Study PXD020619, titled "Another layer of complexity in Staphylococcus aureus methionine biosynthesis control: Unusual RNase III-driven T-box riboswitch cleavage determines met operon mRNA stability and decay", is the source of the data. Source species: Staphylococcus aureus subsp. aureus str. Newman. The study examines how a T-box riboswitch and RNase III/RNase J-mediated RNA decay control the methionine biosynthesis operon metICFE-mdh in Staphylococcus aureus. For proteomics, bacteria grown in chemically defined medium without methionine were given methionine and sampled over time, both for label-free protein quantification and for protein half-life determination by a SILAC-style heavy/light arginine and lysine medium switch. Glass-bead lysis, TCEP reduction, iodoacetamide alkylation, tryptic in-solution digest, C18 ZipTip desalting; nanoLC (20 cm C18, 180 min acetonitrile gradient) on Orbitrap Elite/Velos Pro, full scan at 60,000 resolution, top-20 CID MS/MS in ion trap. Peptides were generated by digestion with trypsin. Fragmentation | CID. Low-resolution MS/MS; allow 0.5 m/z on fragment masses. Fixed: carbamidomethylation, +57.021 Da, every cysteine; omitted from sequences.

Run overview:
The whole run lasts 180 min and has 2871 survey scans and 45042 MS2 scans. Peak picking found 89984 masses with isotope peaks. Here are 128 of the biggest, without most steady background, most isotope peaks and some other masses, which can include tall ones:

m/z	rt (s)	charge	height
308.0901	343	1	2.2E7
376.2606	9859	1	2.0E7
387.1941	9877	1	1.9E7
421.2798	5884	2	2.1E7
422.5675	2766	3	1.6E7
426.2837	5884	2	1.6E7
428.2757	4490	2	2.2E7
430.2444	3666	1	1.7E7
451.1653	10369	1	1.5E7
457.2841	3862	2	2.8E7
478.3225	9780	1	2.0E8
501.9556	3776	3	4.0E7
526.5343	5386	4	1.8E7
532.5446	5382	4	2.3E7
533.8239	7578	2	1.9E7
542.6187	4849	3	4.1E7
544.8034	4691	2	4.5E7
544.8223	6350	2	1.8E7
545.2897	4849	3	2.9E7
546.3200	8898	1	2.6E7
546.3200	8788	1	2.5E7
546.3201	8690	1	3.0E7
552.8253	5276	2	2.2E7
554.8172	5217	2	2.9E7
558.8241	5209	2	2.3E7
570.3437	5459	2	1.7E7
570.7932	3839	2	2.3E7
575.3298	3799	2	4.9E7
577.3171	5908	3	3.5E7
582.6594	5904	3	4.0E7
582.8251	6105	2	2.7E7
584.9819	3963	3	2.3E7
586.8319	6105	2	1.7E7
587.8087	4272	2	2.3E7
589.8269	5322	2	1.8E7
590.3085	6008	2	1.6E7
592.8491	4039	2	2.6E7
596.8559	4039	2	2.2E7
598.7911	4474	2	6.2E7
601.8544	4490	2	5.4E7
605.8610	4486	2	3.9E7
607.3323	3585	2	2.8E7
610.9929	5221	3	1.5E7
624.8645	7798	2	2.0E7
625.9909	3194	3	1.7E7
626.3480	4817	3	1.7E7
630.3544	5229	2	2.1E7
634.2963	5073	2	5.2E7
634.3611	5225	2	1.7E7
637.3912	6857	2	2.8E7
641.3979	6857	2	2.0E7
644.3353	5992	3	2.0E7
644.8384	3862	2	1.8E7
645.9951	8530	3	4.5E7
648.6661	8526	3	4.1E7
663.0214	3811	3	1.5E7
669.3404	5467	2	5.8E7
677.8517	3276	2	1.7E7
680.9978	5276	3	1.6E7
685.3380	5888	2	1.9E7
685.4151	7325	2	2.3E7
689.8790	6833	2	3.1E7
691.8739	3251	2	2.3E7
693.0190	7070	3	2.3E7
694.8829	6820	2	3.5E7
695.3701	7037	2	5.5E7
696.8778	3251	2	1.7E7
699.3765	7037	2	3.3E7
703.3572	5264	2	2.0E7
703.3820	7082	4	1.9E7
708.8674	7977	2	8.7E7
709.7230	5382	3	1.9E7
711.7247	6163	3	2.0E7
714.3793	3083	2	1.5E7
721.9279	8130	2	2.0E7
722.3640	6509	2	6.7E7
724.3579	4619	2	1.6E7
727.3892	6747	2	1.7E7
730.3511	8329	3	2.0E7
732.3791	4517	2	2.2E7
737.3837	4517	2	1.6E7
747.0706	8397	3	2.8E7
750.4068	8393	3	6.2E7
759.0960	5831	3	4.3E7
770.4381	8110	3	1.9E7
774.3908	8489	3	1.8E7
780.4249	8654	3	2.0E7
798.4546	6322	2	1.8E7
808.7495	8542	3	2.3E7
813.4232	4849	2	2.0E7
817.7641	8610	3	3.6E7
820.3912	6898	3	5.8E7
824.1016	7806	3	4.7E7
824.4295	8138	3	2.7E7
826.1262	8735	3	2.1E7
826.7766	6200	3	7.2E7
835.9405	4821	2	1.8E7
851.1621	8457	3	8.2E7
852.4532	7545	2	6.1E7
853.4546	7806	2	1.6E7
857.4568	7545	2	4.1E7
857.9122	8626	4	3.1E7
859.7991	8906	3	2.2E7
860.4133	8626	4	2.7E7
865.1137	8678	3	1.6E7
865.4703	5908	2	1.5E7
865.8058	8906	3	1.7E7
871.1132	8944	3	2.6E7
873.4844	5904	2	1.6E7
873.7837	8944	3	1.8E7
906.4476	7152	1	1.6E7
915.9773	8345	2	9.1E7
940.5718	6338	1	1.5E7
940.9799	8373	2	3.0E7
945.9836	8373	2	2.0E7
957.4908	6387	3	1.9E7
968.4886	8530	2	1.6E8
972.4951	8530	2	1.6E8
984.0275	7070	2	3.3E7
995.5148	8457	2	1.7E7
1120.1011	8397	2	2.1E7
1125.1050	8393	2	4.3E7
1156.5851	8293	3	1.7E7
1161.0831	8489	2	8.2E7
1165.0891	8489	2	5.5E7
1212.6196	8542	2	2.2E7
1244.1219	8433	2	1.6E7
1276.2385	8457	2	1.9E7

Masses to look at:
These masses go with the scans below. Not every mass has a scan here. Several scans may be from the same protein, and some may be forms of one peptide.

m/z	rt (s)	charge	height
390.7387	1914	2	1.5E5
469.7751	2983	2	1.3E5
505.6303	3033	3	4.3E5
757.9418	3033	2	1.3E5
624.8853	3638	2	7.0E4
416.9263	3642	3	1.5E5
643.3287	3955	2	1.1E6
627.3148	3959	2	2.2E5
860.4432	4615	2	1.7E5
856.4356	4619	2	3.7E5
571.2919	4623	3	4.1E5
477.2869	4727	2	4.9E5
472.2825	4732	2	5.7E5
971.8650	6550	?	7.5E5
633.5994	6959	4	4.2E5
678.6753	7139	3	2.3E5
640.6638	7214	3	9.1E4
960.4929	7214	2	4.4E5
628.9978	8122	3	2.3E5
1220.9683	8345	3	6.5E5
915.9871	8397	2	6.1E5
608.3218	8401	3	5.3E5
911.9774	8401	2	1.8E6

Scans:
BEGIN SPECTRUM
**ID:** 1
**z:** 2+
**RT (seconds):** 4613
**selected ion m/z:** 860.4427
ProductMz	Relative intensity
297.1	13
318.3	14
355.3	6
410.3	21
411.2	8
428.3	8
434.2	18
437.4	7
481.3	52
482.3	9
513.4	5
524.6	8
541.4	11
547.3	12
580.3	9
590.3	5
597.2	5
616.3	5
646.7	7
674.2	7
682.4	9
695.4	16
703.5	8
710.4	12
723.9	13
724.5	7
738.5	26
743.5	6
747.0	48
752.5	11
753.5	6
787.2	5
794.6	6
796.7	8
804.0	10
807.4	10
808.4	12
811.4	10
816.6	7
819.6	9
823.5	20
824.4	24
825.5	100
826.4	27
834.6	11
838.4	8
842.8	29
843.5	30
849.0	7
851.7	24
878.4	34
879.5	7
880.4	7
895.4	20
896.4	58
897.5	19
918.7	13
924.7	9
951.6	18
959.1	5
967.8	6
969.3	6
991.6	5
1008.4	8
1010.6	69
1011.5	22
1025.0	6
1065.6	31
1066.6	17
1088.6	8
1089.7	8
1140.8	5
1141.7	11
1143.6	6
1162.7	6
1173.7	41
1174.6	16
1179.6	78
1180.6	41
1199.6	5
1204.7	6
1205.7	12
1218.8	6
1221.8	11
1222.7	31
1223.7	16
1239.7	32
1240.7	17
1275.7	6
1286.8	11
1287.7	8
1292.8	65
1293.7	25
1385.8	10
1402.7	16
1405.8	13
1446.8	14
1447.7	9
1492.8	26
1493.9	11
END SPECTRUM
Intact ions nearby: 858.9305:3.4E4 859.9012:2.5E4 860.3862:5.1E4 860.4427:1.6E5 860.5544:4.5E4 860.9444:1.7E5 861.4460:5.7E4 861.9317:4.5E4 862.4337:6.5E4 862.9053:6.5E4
What each peak is: {"y2 +YK(+8.01)": 318.3, "y3 +Y": 481.3, "y4 +V": 580.3, "y5 +D": 695.4, "y6 +Q": 823.5, "y7 +Q": 951.6, "y8 +N": 1065.6, "y9 +N": 1179.6, "y9²⁺": 590.3, "y10 +I": 1292.8, "y11 +I": 1405.8, "y11²⁺": 703.5, "y12 +S": 1492.8, "y12²⁺": 747.0, "b4": 428.3, "b5 +I": 541.4, "b11": 1239.7, "b12 +Y": 1402.7, "y9-NH3": 1162.7, "y10-NH3": 1275.7, "b4-H2O": 410.3, "b7-NH3": 752.5, "b11-NH3": 1222.7, "b12-NH3": 1385.8, "a5": 513.4, "precursor-H2O²⁺": 851.7, "y3+i": 482.3, "b7-NH3+i": 753.5, "y8+i": 1066.6, "y9+i": 1180.6, "b11-NH3+i": 1223.7, "b11+i": 1240.7, "y10+i": 1293.7, "y12+i": 1493.9}
Proposed peptides:
- NISIINNQQDVYYK(+8.01): 99%
Source protein: GTP cyclohydrolase 1 type 2 homolog (SAV1559, P67272)

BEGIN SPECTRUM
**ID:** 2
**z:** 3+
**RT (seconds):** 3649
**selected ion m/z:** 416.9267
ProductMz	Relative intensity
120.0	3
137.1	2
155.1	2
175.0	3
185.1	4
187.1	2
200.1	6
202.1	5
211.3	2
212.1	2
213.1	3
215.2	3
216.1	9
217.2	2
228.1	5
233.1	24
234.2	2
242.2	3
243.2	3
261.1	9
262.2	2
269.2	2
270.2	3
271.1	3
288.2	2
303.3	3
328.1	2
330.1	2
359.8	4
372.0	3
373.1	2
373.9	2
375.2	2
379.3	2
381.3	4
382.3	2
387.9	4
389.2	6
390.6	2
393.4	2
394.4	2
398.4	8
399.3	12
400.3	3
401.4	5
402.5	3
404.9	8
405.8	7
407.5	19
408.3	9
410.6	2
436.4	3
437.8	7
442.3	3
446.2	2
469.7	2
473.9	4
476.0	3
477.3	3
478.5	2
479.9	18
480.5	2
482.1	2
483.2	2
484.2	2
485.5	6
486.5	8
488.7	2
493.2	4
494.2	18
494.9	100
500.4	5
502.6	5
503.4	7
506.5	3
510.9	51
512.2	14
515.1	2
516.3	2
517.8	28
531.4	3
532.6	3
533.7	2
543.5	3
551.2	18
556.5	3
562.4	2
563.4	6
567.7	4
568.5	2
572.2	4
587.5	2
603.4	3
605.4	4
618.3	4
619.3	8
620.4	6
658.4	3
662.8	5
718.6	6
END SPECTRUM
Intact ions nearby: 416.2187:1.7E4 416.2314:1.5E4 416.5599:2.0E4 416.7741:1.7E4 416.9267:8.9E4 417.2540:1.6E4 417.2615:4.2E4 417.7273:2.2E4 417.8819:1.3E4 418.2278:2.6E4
What each peak is: {"y1 +K(+8.01)": 155.1, "y5": 605.4, "y6 +L": 718.6, "y9²⁺ +NGV": 494.9, "y10²⁺ +I": 551.2, "b2 +FI": 261.1, "b9²⁺": 479.9, "a2": 233.1}
Proposed peptides:
- FINGVLSNIK(+8.01)K(+8.01): 95%
Source protein: Transcription antitermination protein NusB (nusB, A6QH69)

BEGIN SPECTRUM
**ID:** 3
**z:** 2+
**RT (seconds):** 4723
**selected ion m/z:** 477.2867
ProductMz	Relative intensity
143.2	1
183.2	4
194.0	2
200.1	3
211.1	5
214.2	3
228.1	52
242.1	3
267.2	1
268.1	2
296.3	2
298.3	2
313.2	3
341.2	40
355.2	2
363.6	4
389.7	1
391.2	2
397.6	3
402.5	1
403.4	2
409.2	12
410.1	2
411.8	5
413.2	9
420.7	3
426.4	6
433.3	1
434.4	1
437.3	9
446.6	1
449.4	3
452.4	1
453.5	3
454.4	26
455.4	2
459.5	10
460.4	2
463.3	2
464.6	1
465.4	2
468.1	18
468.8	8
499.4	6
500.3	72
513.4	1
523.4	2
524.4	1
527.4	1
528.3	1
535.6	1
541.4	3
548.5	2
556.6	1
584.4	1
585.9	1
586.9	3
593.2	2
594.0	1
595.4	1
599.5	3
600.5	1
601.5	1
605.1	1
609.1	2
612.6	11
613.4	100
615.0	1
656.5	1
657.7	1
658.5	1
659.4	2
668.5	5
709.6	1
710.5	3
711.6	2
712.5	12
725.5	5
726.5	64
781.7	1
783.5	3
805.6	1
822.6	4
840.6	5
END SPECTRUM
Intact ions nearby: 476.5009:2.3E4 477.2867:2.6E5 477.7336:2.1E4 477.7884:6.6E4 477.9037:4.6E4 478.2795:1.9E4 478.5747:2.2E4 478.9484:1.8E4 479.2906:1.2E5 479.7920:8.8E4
What each peak is: {"y2 +R(+10.01)L": 298.3, "y3 +D": 413.2, "y4 +S": 500.3, "y5 +I": 613.4, "y6 +I": 726.5, "y7 +N": 840.6, "b2 +LN": 228.1, "b3 +I": 341.2, "b4 +I": 454.4, "b5 +S": 541.4, "b2-NH3": 211.1, "b4-NH3": 437.3, "a4": 426.4, "precursor-H2O²⁺": 468.1, "b4+i": 455.4}
Proposed peptides:
- LNIISDR(+10.01)L: 99%
Source protein: Alkylhydroperoxidase AhpD family protein (NWMN_2371, A0A0H3KIR5)

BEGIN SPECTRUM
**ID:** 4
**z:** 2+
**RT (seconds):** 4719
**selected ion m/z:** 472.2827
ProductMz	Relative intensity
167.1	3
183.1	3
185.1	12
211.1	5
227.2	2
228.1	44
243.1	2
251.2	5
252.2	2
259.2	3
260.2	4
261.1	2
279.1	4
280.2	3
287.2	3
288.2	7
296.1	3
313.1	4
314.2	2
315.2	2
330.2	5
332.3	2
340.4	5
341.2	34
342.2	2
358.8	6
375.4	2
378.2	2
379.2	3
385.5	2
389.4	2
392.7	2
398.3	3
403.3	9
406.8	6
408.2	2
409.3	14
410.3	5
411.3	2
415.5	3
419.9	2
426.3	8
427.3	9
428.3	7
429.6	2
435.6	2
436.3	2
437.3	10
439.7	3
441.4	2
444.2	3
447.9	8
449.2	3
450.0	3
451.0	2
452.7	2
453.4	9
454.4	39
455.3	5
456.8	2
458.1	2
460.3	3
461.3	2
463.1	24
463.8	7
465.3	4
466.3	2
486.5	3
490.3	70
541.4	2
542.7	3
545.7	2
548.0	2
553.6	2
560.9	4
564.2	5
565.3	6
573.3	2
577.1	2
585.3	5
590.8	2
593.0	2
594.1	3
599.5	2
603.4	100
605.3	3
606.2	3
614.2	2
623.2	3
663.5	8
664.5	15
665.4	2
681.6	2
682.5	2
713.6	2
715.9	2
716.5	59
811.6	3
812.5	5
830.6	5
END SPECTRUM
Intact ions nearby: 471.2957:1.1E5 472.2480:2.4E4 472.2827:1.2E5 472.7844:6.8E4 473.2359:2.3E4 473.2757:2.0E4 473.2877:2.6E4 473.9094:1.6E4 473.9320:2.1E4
Relative to scan 3, the neutral mass is about 10.01 Da lighter. The peaks in common include that scan's b2, b3 and b4. Shifted by that mass: that scan's y2 to 288.2, y3 to 403.3, y4 to 490.3, y5 to 603.4, y6 to 716.5.
What each peak is: {"y2 +RL": 288.2, "y3 +D": 403.3, "y4 +S": 490.3, "y5 +I": 603.4, "y6 +I": 716.5, "y7 +N": 830.6, "b2 +LN": 228.1, "b3 +I": 341.2, "b4 +I": 454.4, "b2-NH3": 211.1, "b4-NH3": 437.3, "a4": 426.3, "precursor-H2O²⁺": 463.1, "b4+i": 455.3}
Proposed peptides:
- LNIISDRL: 99%
Source protein: Alkylhydroperoxidase AhpD family protein (NWMN_2371, A0A0H3KIR5)

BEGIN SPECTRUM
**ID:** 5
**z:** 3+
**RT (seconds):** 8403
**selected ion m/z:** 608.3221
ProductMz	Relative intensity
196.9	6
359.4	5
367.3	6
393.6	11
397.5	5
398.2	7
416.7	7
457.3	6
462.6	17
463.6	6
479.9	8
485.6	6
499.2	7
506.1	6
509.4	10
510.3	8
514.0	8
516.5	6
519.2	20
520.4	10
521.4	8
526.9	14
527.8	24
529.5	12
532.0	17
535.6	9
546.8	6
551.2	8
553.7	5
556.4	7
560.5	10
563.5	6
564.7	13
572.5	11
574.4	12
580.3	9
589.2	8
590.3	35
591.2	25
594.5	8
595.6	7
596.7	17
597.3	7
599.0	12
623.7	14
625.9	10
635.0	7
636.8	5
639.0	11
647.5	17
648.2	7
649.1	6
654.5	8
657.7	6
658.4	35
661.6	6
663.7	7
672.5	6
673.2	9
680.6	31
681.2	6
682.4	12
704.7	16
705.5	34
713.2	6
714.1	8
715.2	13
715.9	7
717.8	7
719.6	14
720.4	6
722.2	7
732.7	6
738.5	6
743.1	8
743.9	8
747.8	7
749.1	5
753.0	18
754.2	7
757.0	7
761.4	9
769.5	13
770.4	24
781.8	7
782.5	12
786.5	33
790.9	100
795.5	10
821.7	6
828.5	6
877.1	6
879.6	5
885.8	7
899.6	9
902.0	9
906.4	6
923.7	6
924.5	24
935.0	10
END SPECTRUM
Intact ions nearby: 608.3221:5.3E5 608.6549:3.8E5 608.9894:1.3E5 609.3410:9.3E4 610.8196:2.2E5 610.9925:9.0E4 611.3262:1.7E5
What each peak is: {"y3 +VLK": 359.4, "y5 +IG": 529.5, "y6 +E": 658.4, "y7 +Q": 786.5, "y8 +L": 899.6, "y9²⁺ +Y": 532.0, "y10²⁺ +E": 596.7, "y13²⁺ +PYE": 790.9, "b6": 761.4, "b7 +Y": 924.5, "b8²⁺ +L": 519.2, "b11²⁺ +QEI": 704.7, "b10-H2O²⁺": 639.0}
Proposed peptides:
- EIPYEEYLQEIGVLK: 99%
Source protein: ABC transporter ATP-binding protein (NWMN_1303, A0A0H3KCP0)

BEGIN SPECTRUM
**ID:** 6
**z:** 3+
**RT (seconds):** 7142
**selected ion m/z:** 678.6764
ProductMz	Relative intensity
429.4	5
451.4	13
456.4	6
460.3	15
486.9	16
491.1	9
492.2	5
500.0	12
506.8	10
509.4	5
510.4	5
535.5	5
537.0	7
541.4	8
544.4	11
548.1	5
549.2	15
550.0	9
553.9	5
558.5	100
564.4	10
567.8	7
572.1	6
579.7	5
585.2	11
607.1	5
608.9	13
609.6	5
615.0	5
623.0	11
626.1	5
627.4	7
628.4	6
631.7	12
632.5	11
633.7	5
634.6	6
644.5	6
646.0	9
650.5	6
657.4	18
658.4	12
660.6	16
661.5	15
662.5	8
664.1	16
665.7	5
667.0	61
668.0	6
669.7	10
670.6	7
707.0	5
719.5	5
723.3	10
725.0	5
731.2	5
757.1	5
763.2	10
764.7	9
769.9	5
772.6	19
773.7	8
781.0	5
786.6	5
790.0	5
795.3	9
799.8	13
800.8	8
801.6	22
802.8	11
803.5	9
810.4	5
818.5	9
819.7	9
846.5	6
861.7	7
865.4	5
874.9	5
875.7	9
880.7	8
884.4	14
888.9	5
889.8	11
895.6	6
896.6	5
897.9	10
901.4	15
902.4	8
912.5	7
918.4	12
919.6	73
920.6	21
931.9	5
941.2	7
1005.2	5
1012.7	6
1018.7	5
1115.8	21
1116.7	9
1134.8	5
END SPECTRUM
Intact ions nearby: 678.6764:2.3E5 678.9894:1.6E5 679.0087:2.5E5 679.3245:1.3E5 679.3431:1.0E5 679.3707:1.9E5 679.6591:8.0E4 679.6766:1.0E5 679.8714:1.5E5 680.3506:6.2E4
What each peak is: {"y5": 657.4, "y6 +D": 772.6, "y8 +VF": 1018.7, "y10²⁺ +TP": 608.9, "y13²⁺ +PYE": 803.5, "b3 +QYH": 429.4, "b6 +PYE": 818.5, "b12²⁺": 763.2, "b13²⁺ +I": 819.7, "b14²⁺ +E": 884.4, "b7²⁺ or y7²⁺": 460.3, "y9²⁺ or b9²⁺": 558.5, "y7 or b7": 919.6, "y9 or b9": 1115.8, "y6+i": 773.7}
Proposed peptides:
- QYHPYETPVFDFIEIK(+8.01): 99%
Source protein: GTP cyclohydrolase 1 type 2 homolog (SAV1559, P67272)

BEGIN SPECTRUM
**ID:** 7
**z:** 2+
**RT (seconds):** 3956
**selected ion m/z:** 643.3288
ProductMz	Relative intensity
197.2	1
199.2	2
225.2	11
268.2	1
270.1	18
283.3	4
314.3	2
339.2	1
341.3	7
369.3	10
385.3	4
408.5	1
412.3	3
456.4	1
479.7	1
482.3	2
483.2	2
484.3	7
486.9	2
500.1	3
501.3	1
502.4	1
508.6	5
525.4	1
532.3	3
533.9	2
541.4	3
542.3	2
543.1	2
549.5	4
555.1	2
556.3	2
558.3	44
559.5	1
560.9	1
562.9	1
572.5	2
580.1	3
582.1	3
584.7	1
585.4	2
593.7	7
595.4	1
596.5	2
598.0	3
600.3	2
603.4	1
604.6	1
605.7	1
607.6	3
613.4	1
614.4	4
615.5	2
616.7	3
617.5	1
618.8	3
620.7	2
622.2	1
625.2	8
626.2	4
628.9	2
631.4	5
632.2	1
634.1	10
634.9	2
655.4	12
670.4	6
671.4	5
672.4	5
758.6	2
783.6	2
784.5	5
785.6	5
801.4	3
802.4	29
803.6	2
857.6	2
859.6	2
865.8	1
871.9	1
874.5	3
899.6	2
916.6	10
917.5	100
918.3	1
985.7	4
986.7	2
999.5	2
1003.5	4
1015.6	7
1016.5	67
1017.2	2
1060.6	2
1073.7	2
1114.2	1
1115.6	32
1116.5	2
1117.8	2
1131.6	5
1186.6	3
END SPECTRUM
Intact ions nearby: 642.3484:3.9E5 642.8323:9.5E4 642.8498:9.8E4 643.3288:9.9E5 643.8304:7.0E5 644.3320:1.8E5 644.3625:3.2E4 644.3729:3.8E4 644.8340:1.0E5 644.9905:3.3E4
What each peak is: {"y3 +GAK(+8.01)": 283.3, "y4 +E": 412.3, "y5 +E": 541.4, "y6 +N": 655.4, "y7 +F": 802.4, "y8 +D": 917.5, "y9 +V": 1016.5, "y10 +V": 1115.6, "y10²⁺": 558.3, "y11 +A": 1186.6, "b3 +VAV": 270.1, "b4 +V": 369.3, "b5 +D": 484.3, "b6 +F": 631.4, "b8 +NE": 874.5, "b9 +E": 1003.5, "b10 +G": 1060.6, "b11 +A": 1131.6, "y7-H2O": 784.5, "b9-H2O": 985.7, "a4": 341.3, "b6+i": 632.2, "y7+i": 803.6, "y8+i": 918.3, "b9-H2O+i": 986.7, "y10+i": 1116.5}
Proposed peptides:
- VAVVDFNEEGAK(+8.01): 99%
Source protein: Diacetyl reductase [(S)-acetoin forming] (butA, P66775)

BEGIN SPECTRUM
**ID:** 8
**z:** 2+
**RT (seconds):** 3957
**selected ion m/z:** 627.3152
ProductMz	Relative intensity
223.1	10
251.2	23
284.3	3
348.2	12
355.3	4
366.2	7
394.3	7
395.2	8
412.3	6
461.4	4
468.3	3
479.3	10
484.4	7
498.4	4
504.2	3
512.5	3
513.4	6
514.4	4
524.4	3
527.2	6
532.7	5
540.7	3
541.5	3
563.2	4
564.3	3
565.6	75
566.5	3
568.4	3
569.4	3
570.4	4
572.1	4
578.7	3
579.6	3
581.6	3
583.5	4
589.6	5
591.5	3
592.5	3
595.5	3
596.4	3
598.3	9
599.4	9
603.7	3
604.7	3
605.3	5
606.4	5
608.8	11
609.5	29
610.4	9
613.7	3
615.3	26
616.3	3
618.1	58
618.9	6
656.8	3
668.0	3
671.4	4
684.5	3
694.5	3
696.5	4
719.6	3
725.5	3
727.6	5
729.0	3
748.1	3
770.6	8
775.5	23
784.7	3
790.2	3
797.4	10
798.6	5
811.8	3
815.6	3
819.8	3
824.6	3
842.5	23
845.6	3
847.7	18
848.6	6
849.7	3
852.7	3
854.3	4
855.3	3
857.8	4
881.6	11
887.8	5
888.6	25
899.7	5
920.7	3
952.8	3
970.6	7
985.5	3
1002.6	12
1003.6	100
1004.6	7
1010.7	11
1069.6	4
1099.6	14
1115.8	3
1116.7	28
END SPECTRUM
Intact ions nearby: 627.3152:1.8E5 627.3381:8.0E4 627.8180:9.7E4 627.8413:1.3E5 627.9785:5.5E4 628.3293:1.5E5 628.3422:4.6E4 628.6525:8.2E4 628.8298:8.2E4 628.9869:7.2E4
What each peak is: {"y2 +EK(+8.01)": 284.3, "y3 +Q": 412.3, "y6 +FTD": 775.5, "y7 +L": 888.6, "y8 +D": 1003.6, "y9 +L": 1116.7, "b2 +HL": 251.2, "b3 +D": 366.2, "b4 +L": 479.3, "b7 +FTD": 842.5, "b8 +Q": 970.6, "b9 +E": 1099.6, "y3-H2O": 394.3, "y8-H2O": 985.5, "b3-H2O": 348.2, "b4-H2O": 461.4, "a2": 223.1, "precursor-H2O²⁺": 618.1, "y8+i": 1004.6}
Proposed peptides:
- HLDLFTDQEK(+8.01): 99%
Source protein: Alkylhydroperoxidase AhpD family protein (NWMN_2371, A0A0H3KIR5)

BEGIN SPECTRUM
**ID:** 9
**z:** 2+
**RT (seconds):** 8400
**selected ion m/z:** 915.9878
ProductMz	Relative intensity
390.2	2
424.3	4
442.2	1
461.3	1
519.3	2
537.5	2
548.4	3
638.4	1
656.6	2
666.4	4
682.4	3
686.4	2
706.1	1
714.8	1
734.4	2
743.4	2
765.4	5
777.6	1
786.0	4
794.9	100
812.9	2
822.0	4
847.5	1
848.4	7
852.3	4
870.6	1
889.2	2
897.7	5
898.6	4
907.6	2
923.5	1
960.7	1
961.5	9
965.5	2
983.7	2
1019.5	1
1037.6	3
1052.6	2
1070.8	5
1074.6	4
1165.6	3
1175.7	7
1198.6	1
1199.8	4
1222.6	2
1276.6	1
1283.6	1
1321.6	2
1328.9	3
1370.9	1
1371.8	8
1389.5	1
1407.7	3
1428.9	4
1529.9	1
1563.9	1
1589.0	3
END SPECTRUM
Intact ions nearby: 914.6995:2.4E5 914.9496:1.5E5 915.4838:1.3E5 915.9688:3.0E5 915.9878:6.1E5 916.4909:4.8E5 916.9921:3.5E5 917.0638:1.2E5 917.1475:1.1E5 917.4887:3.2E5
Relative to scan 5, this peptide measures about 8.02 Da heavier. Moved by the same mass, divided by the ion's charge: scan 5's y5 to 537.5, y6 to 666.4, y13²⁺ to 794.9.
What each peak is: {"y4": 424.3, "y5 +I": 537.5, "y6 +E": 666.4, "y9 +YLQ": 1070.8, "y10 +E": 1199.8, "y11 +E": 1328.9, "y13 +PY": 1589.0, "y13²⁺": 794.9, "b8": 1037.6, "b9 +Q": 1165.6, "b11 +EI": 1407.7, "y13-H2O²⁺": 786.0}
Proposed peptides:
- EIPYEEYLQEIGVLK(+8.01): 99%
Source protein: ABC transporter ATP-binding protein (NWMN_1303, A0A0H3KCP0)

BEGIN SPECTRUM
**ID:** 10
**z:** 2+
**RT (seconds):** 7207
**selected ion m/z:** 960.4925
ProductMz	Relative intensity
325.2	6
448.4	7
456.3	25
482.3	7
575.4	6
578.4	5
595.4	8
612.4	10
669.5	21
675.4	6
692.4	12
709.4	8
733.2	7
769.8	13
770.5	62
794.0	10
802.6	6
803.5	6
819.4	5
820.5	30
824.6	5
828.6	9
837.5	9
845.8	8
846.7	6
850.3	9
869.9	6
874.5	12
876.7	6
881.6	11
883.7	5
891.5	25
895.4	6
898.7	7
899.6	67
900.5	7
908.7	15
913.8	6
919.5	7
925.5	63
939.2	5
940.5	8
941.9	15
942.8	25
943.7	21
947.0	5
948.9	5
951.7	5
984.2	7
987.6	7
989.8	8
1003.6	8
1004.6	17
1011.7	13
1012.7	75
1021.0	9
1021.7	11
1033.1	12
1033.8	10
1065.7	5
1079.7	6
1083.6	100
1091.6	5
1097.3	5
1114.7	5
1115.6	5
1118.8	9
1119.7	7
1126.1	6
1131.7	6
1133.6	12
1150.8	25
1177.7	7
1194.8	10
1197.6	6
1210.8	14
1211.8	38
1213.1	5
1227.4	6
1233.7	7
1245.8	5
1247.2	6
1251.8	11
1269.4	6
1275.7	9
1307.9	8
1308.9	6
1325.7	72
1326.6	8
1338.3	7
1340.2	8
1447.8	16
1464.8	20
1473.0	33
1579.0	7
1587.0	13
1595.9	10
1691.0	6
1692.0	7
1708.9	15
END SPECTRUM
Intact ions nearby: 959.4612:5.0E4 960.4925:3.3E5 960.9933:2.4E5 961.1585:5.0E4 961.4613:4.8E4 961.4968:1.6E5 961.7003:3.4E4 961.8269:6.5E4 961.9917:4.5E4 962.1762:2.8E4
What each peak is: {"y3 +LGK(+8.01)": 325.2, "y4 +M": 456.3, "y6 +GV": 612.4, "y7 +G": 669.5, "y8 +T": 770.5, "y9 +E": 899.6, "y10 +L": 1012.7, "y11 +A": 1083.6, "y12 +Q": 1211.8, "y13 +N": 1325.7, "y14 +F": 1473.0, "y15 +N": 1587.0, "y15²⁺": 794.0, "b4": 448.4, "b5 +F": 595.4, "b6 +N": 709.4, "b7 +Q": 837.5, "b8 +A": 908.7, "b9 +L": 1021.7, "b10 +E": 1150.8, "b11 +T": 1251.8, "b14 +GGV": 1464.8, "b15 +M": 1595.9, "b16 +L": 1708.9, "y9-H2O": 881.6, "y11-H2O": 1065.7, "y12-NH3": 1194.8, "y13-H2O": 1307.9, "b5-NH3": 578.4, "b6-NH3": 692.4, "b7-H2O": 819.4, "b7-NH3": 820.5, "b8-NH3": 891.5, "b9-H2O": 1003.6, "b9-NH3": 1004.6, "b10-NH3": 1133.6, "b11-H2O": 1233.7, "b14-NH3": 1447.8, "b16-H2O": 1691.0, "b16-NH3": 1692.0, "precursor-H2O²⁺": 951.7, "y9+i": 900.5, "y13+i": 1326.6}
Proposed peptides:
- YGINFNQALETGGVMLGK(+8.01): 99%
Source protein: Uncharacterized protein (NWMN_2585, A0A0H3KFF1)

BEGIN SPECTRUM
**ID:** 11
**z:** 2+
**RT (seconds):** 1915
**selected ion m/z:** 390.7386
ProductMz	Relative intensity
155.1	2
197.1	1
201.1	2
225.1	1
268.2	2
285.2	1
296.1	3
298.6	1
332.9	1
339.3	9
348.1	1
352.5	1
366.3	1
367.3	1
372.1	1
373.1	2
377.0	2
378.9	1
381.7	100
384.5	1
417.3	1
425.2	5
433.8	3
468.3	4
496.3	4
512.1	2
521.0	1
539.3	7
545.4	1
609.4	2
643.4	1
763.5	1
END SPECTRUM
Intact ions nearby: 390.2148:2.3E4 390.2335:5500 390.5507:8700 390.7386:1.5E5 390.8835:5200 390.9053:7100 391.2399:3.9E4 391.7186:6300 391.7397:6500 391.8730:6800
What each peak is: {"y2 +LK(+8.01)": 268.2, "y3 +A": 339.3, "y4 +E": 468.3, "y5 +A": 539.3, "b3-NH3": 296.1, "b4-NH3": 425.2, "b5-NH3": 496.3, "precursor-H2O²⁺": 381.7}
Proposed peptides:
- QIAEALK(+8.01): 99%
Source protein: Large ribosomal subunit protein bL9 (rplI, A6QD54)

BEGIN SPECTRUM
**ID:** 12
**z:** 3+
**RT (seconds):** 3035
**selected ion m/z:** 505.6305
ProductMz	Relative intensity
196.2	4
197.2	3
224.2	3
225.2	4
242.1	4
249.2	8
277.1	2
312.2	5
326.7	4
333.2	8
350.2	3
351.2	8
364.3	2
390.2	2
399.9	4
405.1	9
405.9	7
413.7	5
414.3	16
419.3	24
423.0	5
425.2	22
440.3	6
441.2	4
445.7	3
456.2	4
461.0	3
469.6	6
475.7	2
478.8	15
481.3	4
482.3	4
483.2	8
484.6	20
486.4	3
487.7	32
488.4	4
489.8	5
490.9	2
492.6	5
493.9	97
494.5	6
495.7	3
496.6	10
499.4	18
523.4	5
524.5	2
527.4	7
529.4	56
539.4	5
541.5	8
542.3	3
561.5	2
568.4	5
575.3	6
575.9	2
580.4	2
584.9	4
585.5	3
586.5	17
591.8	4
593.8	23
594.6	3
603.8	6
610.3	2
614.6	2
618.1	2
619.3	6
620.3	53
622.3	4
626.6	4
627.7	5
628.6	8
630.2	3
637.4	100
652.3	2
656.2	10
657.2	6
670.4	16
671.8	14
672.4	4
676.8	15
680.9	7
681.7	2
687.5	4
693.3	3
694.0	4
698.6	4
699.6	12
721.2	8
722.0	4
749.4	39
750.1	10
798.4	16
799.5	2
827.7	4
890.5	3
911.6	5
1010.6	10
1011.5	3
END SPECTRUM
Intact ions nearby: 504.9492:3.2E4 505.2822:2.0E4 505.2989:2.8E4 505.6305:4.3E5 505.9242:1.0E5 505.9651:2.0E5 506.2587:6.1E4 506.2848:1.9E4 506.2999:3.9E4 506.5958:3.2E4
What each peak is: {"y3 +PVK(+8.01)": 351.2, "y4 +K(+8.01)": 487.7, "y5 +V": 586.5, "y6 +L": 699.6, "y7 +Q": 827.7, "y7²⁺": 414.3, "y8²⁺ +E": 478.8, "y9²⁺ +T": 529.4, "y10²⁺ +E": 593.8, "y11²⁺ +S": 637.4, "b2 +QL": 242.1, "y3-H2O": 333.2, "y11-H2O²⁺": 628.6, "b6-H2O": 670.4, "b7-H2O": 798.4, "b9-H2O": 1010.6, "b7-H2O+i": 799.5, "b9-H2O+i": 1011.5}
Proposed peptides:
- QLSETEQLVK(+8.01)PVK(+8.01): 99%
Source protein: Phosphoribosylaminoimidazole-succinocarboxamide synthase (purC, A6QFS5)

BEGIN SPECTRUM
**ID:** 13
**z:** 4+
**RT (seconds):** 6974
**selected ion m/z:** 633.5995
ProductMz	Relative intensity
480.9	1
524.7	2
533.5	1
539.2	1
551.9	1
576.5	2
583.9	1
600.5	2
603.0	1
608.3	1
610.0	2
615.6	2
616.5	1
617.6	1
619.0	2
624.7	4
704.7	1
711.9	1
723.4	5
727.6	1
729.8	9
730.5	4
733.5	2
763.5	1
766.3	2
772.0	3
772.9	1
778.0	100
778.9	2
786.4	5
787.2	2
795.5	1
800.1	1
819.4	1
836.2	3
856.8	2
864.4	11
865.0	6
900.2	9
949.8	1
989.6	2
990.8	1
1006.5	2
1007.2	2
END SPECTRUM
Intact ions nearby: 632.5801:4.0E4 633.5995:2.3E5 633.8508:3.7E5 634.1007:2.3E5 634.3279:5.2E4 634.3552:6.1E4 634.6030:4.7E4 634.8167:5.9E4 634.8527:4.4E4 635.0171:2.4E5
What each peak is: {"y12²⁺": 729.8, "y14²⁺ +VL": 836.2, "y15²⁺ +G": 864.4, "y16²⁺ +A": 900.2, "y21³⁺": 778.0}
Proposed peptides:
- TVYGVNVAGVLWGIQAAHEQFK(+8.01)K(+8.01): 99%
Source protein: Diacetyl reductase [(S)-acetoin forming] (butA, P66775)

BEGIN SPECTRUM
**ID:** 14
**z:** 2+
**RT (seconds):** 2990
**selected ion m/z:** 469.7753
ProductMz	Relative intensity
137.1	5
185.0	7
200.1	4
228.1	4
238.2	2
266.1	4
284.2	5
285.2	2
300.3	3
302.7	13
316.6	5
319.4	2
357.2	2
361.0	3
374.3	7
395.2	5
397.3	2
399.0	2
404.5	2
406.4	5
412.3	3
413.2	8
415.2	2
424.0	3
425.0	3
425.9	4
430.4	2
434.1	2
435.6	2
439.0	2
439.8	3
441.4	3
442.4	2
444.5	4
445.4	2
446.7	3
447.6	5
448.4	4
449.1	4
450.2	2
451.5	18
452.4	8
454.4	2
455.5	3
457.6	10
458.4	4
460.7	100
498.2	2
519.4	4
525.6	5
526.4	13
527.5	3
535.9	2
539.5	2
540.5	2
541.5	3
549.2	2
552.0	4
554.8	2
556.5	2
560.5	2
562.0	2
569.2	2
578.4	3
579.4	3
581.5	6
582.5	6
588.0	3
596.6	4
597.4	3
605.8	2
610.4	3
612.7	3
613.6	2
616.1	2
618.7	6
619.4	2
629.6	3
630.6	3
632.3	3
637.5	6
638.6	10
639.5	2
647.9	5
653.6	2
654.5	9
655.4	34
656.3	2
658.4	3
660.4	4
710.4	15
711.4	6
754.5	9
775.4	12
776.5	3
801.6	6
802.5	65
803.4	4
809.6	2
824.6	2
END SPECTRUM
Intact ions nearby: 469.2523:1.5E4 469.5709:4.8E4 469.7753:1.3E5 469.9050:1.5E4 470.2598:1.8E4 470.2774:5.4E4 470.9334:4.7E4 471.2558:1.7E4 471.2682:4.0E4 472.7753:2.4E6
What each peak is: {"y2 +DR(+10.01)": 300.3, "y5 +EII": 655.4, "y6 +F": 802.5, "b2 +K(+8.01)F": 284.2, "b6": 754.5, "y3 or b3": 413.2, "y4 or b4": 526.4, "precursor-H2O²⁺": 460.7, "y5+i": 656.3, "y6+i": 803.4}
Proposed peptides:
- K(+8.01)FEIIDR(+10.01): 99%
Source protein: Alkylhydroperoxidase AhpD family protein (NWMN_2371, A0A0H3KIR5)

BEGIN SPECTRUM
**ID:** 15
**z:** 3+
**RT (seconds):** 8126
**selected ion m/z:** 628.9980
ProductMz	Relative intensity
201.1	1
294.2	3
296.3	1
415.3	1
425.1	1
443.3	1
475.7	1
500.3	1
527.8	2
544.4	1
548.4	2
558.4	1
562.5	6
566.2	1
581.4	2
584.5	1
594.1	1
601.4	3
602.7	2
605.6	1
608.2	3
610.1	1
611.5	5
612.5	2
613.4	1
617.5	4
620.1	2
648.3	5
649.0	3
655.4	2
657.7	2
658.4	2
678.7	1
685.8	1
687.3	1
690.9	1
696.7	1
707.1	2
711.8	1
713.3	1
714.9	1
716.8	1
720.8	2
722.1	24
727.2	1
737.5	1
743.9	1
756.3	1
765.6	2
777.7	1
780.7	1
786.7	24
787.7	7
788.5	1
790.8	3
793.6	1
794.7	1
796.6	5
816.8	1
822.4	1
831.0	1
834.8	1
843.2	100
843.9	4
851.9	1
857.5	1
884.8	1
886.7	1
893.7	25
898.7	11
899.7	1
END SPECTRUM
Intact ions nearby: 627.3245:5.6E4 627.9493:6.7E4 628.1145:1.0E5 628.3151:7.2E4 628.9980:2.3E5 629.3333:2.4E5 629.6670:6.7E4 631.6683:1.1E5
What each peak is: {"y2 +FK": 294.2, "y11²⁺": 648.3, "y12²⁺ +F": 722.1, "y13²⁺ +E": 786.7, "y14²⁺ +L": 843.2, "y15²⁺ +T": 893.7, "b14²⁺": 796.6}
Proposed peptides:
- VTLEFAEMLNSIKDFK: 99%
Source protein: Alkylhydroperoxidase AhpD family protein (NWMN_2371, A0A0H3KIR5)

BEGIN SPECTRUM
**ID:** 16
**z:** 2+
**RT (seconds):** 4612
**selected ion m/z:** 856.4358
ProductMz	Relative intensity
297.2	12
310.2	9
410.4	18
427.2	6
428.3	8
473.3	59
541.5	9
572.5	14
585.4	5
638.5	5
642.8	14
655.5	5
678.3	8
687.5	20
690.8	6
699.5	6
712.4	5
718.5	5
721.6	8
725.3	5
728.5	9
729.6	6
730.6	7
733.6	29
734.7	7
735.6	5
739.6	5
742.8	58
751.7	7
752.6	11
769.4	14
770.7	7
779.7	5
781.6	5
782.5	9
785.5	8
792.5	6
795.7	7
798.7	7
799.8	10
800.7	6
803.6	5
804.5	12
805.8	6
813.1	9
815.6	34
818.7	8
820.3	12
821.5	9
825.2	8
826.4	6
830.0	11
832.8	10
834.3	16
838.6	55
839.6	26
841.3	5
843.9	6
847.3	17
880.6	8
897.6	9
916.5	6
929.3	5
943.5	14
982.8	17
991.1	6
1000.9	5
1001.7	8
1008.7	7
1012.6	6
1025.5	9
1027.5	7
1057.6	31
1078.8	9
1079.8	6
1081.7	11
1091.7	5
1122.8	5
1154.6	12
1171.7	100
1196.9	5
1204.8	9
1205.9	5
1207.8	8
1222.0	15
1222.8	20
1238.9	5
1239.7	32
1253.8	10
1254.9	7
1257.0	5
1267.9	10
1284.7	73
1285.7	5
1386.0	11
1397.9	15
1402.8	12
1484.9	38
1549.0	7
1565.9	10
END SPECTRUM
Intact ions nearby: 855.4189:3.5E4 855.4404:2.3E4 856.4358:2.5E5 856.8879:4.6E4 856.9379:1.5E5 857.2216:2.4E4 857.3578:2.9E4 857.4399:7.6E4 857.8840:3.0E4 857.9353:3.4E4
Relative to scan 1, the neutral mass is about 8.01 Da lighter. Shared peaks include scan 1's b4, b5, b11 and b12. Shifted by that mass: that scan's y2 to 310.2, y3 to 473.3, y4 to 572.5, y5 to 687.5, y6 to 815.6.
What each peak is: {"y2 +YK": 310.2, "y3 +Y": 473.3, "y4 +V": 572.5, "y5 +D": 687.5, "y6 +Q": 815.6, "y7 +Q": 943.5, "y8 +N": 1057.6, "y9 +N": 1171.7, "y10 +I": 1284.7, "y11 +I": 1397.9, "y11²⁺": 699.5, "y12 +S": 1484.9, "y12²⁺": 742.8, "y13²⁺ +I": 799.8, "b4": 428.3, "b5 +I": 541.5, "b6 +N": 655.5, "b7 +N": 769.4, "b8 +Q": 897.6, "b9 +Q": 1025.5, "b11 +DV": 1239.7, "b12 +Y": 1402.8, "b13 +Y": 1565.9, "b3-H2O": 297.2, "b4-H2O": 410.4, "b6-NH3": 638.5, "b8-NH3": 880.6, "b9-NH3": 1008.7, "b10-H2O": 1122.8, "b11-NH3": 1222.8, "y10+i": 1285.7}
Proposed peptides:
- NISIINNQQDVYYK: 99%
Source protein: GTP cyclohydrolase 1 type 2 homolog (SAV1559, P67272)

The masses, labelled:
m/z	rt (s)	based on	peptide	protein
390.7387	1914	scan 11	QIAEALK(+8.01)	rplI
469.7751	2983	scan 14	K(+8.01)FEIIDR(+10.01)	Alkylhydroperoxidase AhpD family protein (A0A0H3KIR5)
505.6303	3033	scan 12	QLSETEQLVK(+8.01)PVK(+8.01)	purC
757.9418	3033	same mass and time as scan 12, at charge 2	QLSETEQLVK(+8.01)PVK(+8.01)	purC
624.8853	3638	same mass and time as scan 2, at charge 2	FINGVLSNIK(+8.01)K(+8.01)	nusB
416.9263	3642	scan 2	FINGVLSNIK(+8.01)K(+8.01)	nusB
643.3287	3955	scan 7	VAVVDFNEEGAK(+8.01)	butA
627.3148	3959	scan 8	HLDLFTDQEK(+8.01)	Alkylhydroperoxidase AhpD family protein (A0A0H3KIR5)
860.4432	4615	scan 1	NISIINNQQDVYYK(+8.01)	SAV1559
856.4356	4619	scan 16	NISIINNQQDVYYK	SAV1559
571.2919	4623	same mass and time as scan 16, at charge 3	NISIINNQQDVYYK	SAV1559
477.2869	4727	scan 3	LNIISDR(+10.01)L	Alkylhydroperoxidase AhpD family protein (A0A0H3KIR5)
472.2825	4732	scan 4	LNIISDRL	Alkylhydroperoxidase AhpD family protein (A0A0H3KIR5)
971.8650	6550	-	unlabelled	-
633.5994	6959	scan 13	TVYGVNVAGVLWGIQAAHEQFK(+8.01)K(+8.01)	butA
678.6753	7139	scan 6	QYHPYETPVFDFIEIK(+8.01)	SAV1559
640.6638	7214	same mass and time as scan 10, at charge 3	YGINFNQALETGGVMLGK(+8.01)	Uncharacterized protein (A0A0H3KFF1)
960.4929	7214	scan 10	YGINFNQALETGGVMLGK(+8.01)	Uncharacterized protein (A0A0H3KFF1)
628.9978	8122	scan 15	VTLEFAEMLNSIKDFK	Alkylhydroperoxidase AhpD family protein (A0A0H3KIR5)
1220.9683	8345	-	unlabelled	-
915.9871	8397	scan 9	EIPYEEYLQEIGVLK(+8.01)	ABC transporter ATP-binding protein (A0A0H3KCP0)
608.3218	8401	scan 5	EIPYEEYLQEIGVLK	ABC transporter ATP-binding protein (A0A0H3KCP0)
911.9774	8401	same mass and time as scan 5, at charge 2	EIPYEEYLQEIGVLK	ABC transporter ATP-binding protein (A0A0H3KCP0)

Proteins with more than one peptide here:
- Scans 1, 6 and 16: 2 peptides of GTP cyclohydrolase 1 type 2 homolog (SAV1559, P67272). These scans cover residues 120-133 and 216-231 of its 366 residues.
- Scans 3, 4, 8, 14 and 15: 4 peptides of Alkylhydroperoxidase AhpD family protein (NWMN_2371, A0A0H3KIR5). These scans cover residues 75-107 and 133-140 of its 140 residues.
- Scans 7 and 13: 2 peptides of Diacetyl reductase [(S)-acetoin forming] (butA, P66775). These scans cover residues 31-42 and 107-129 of its 258 residues.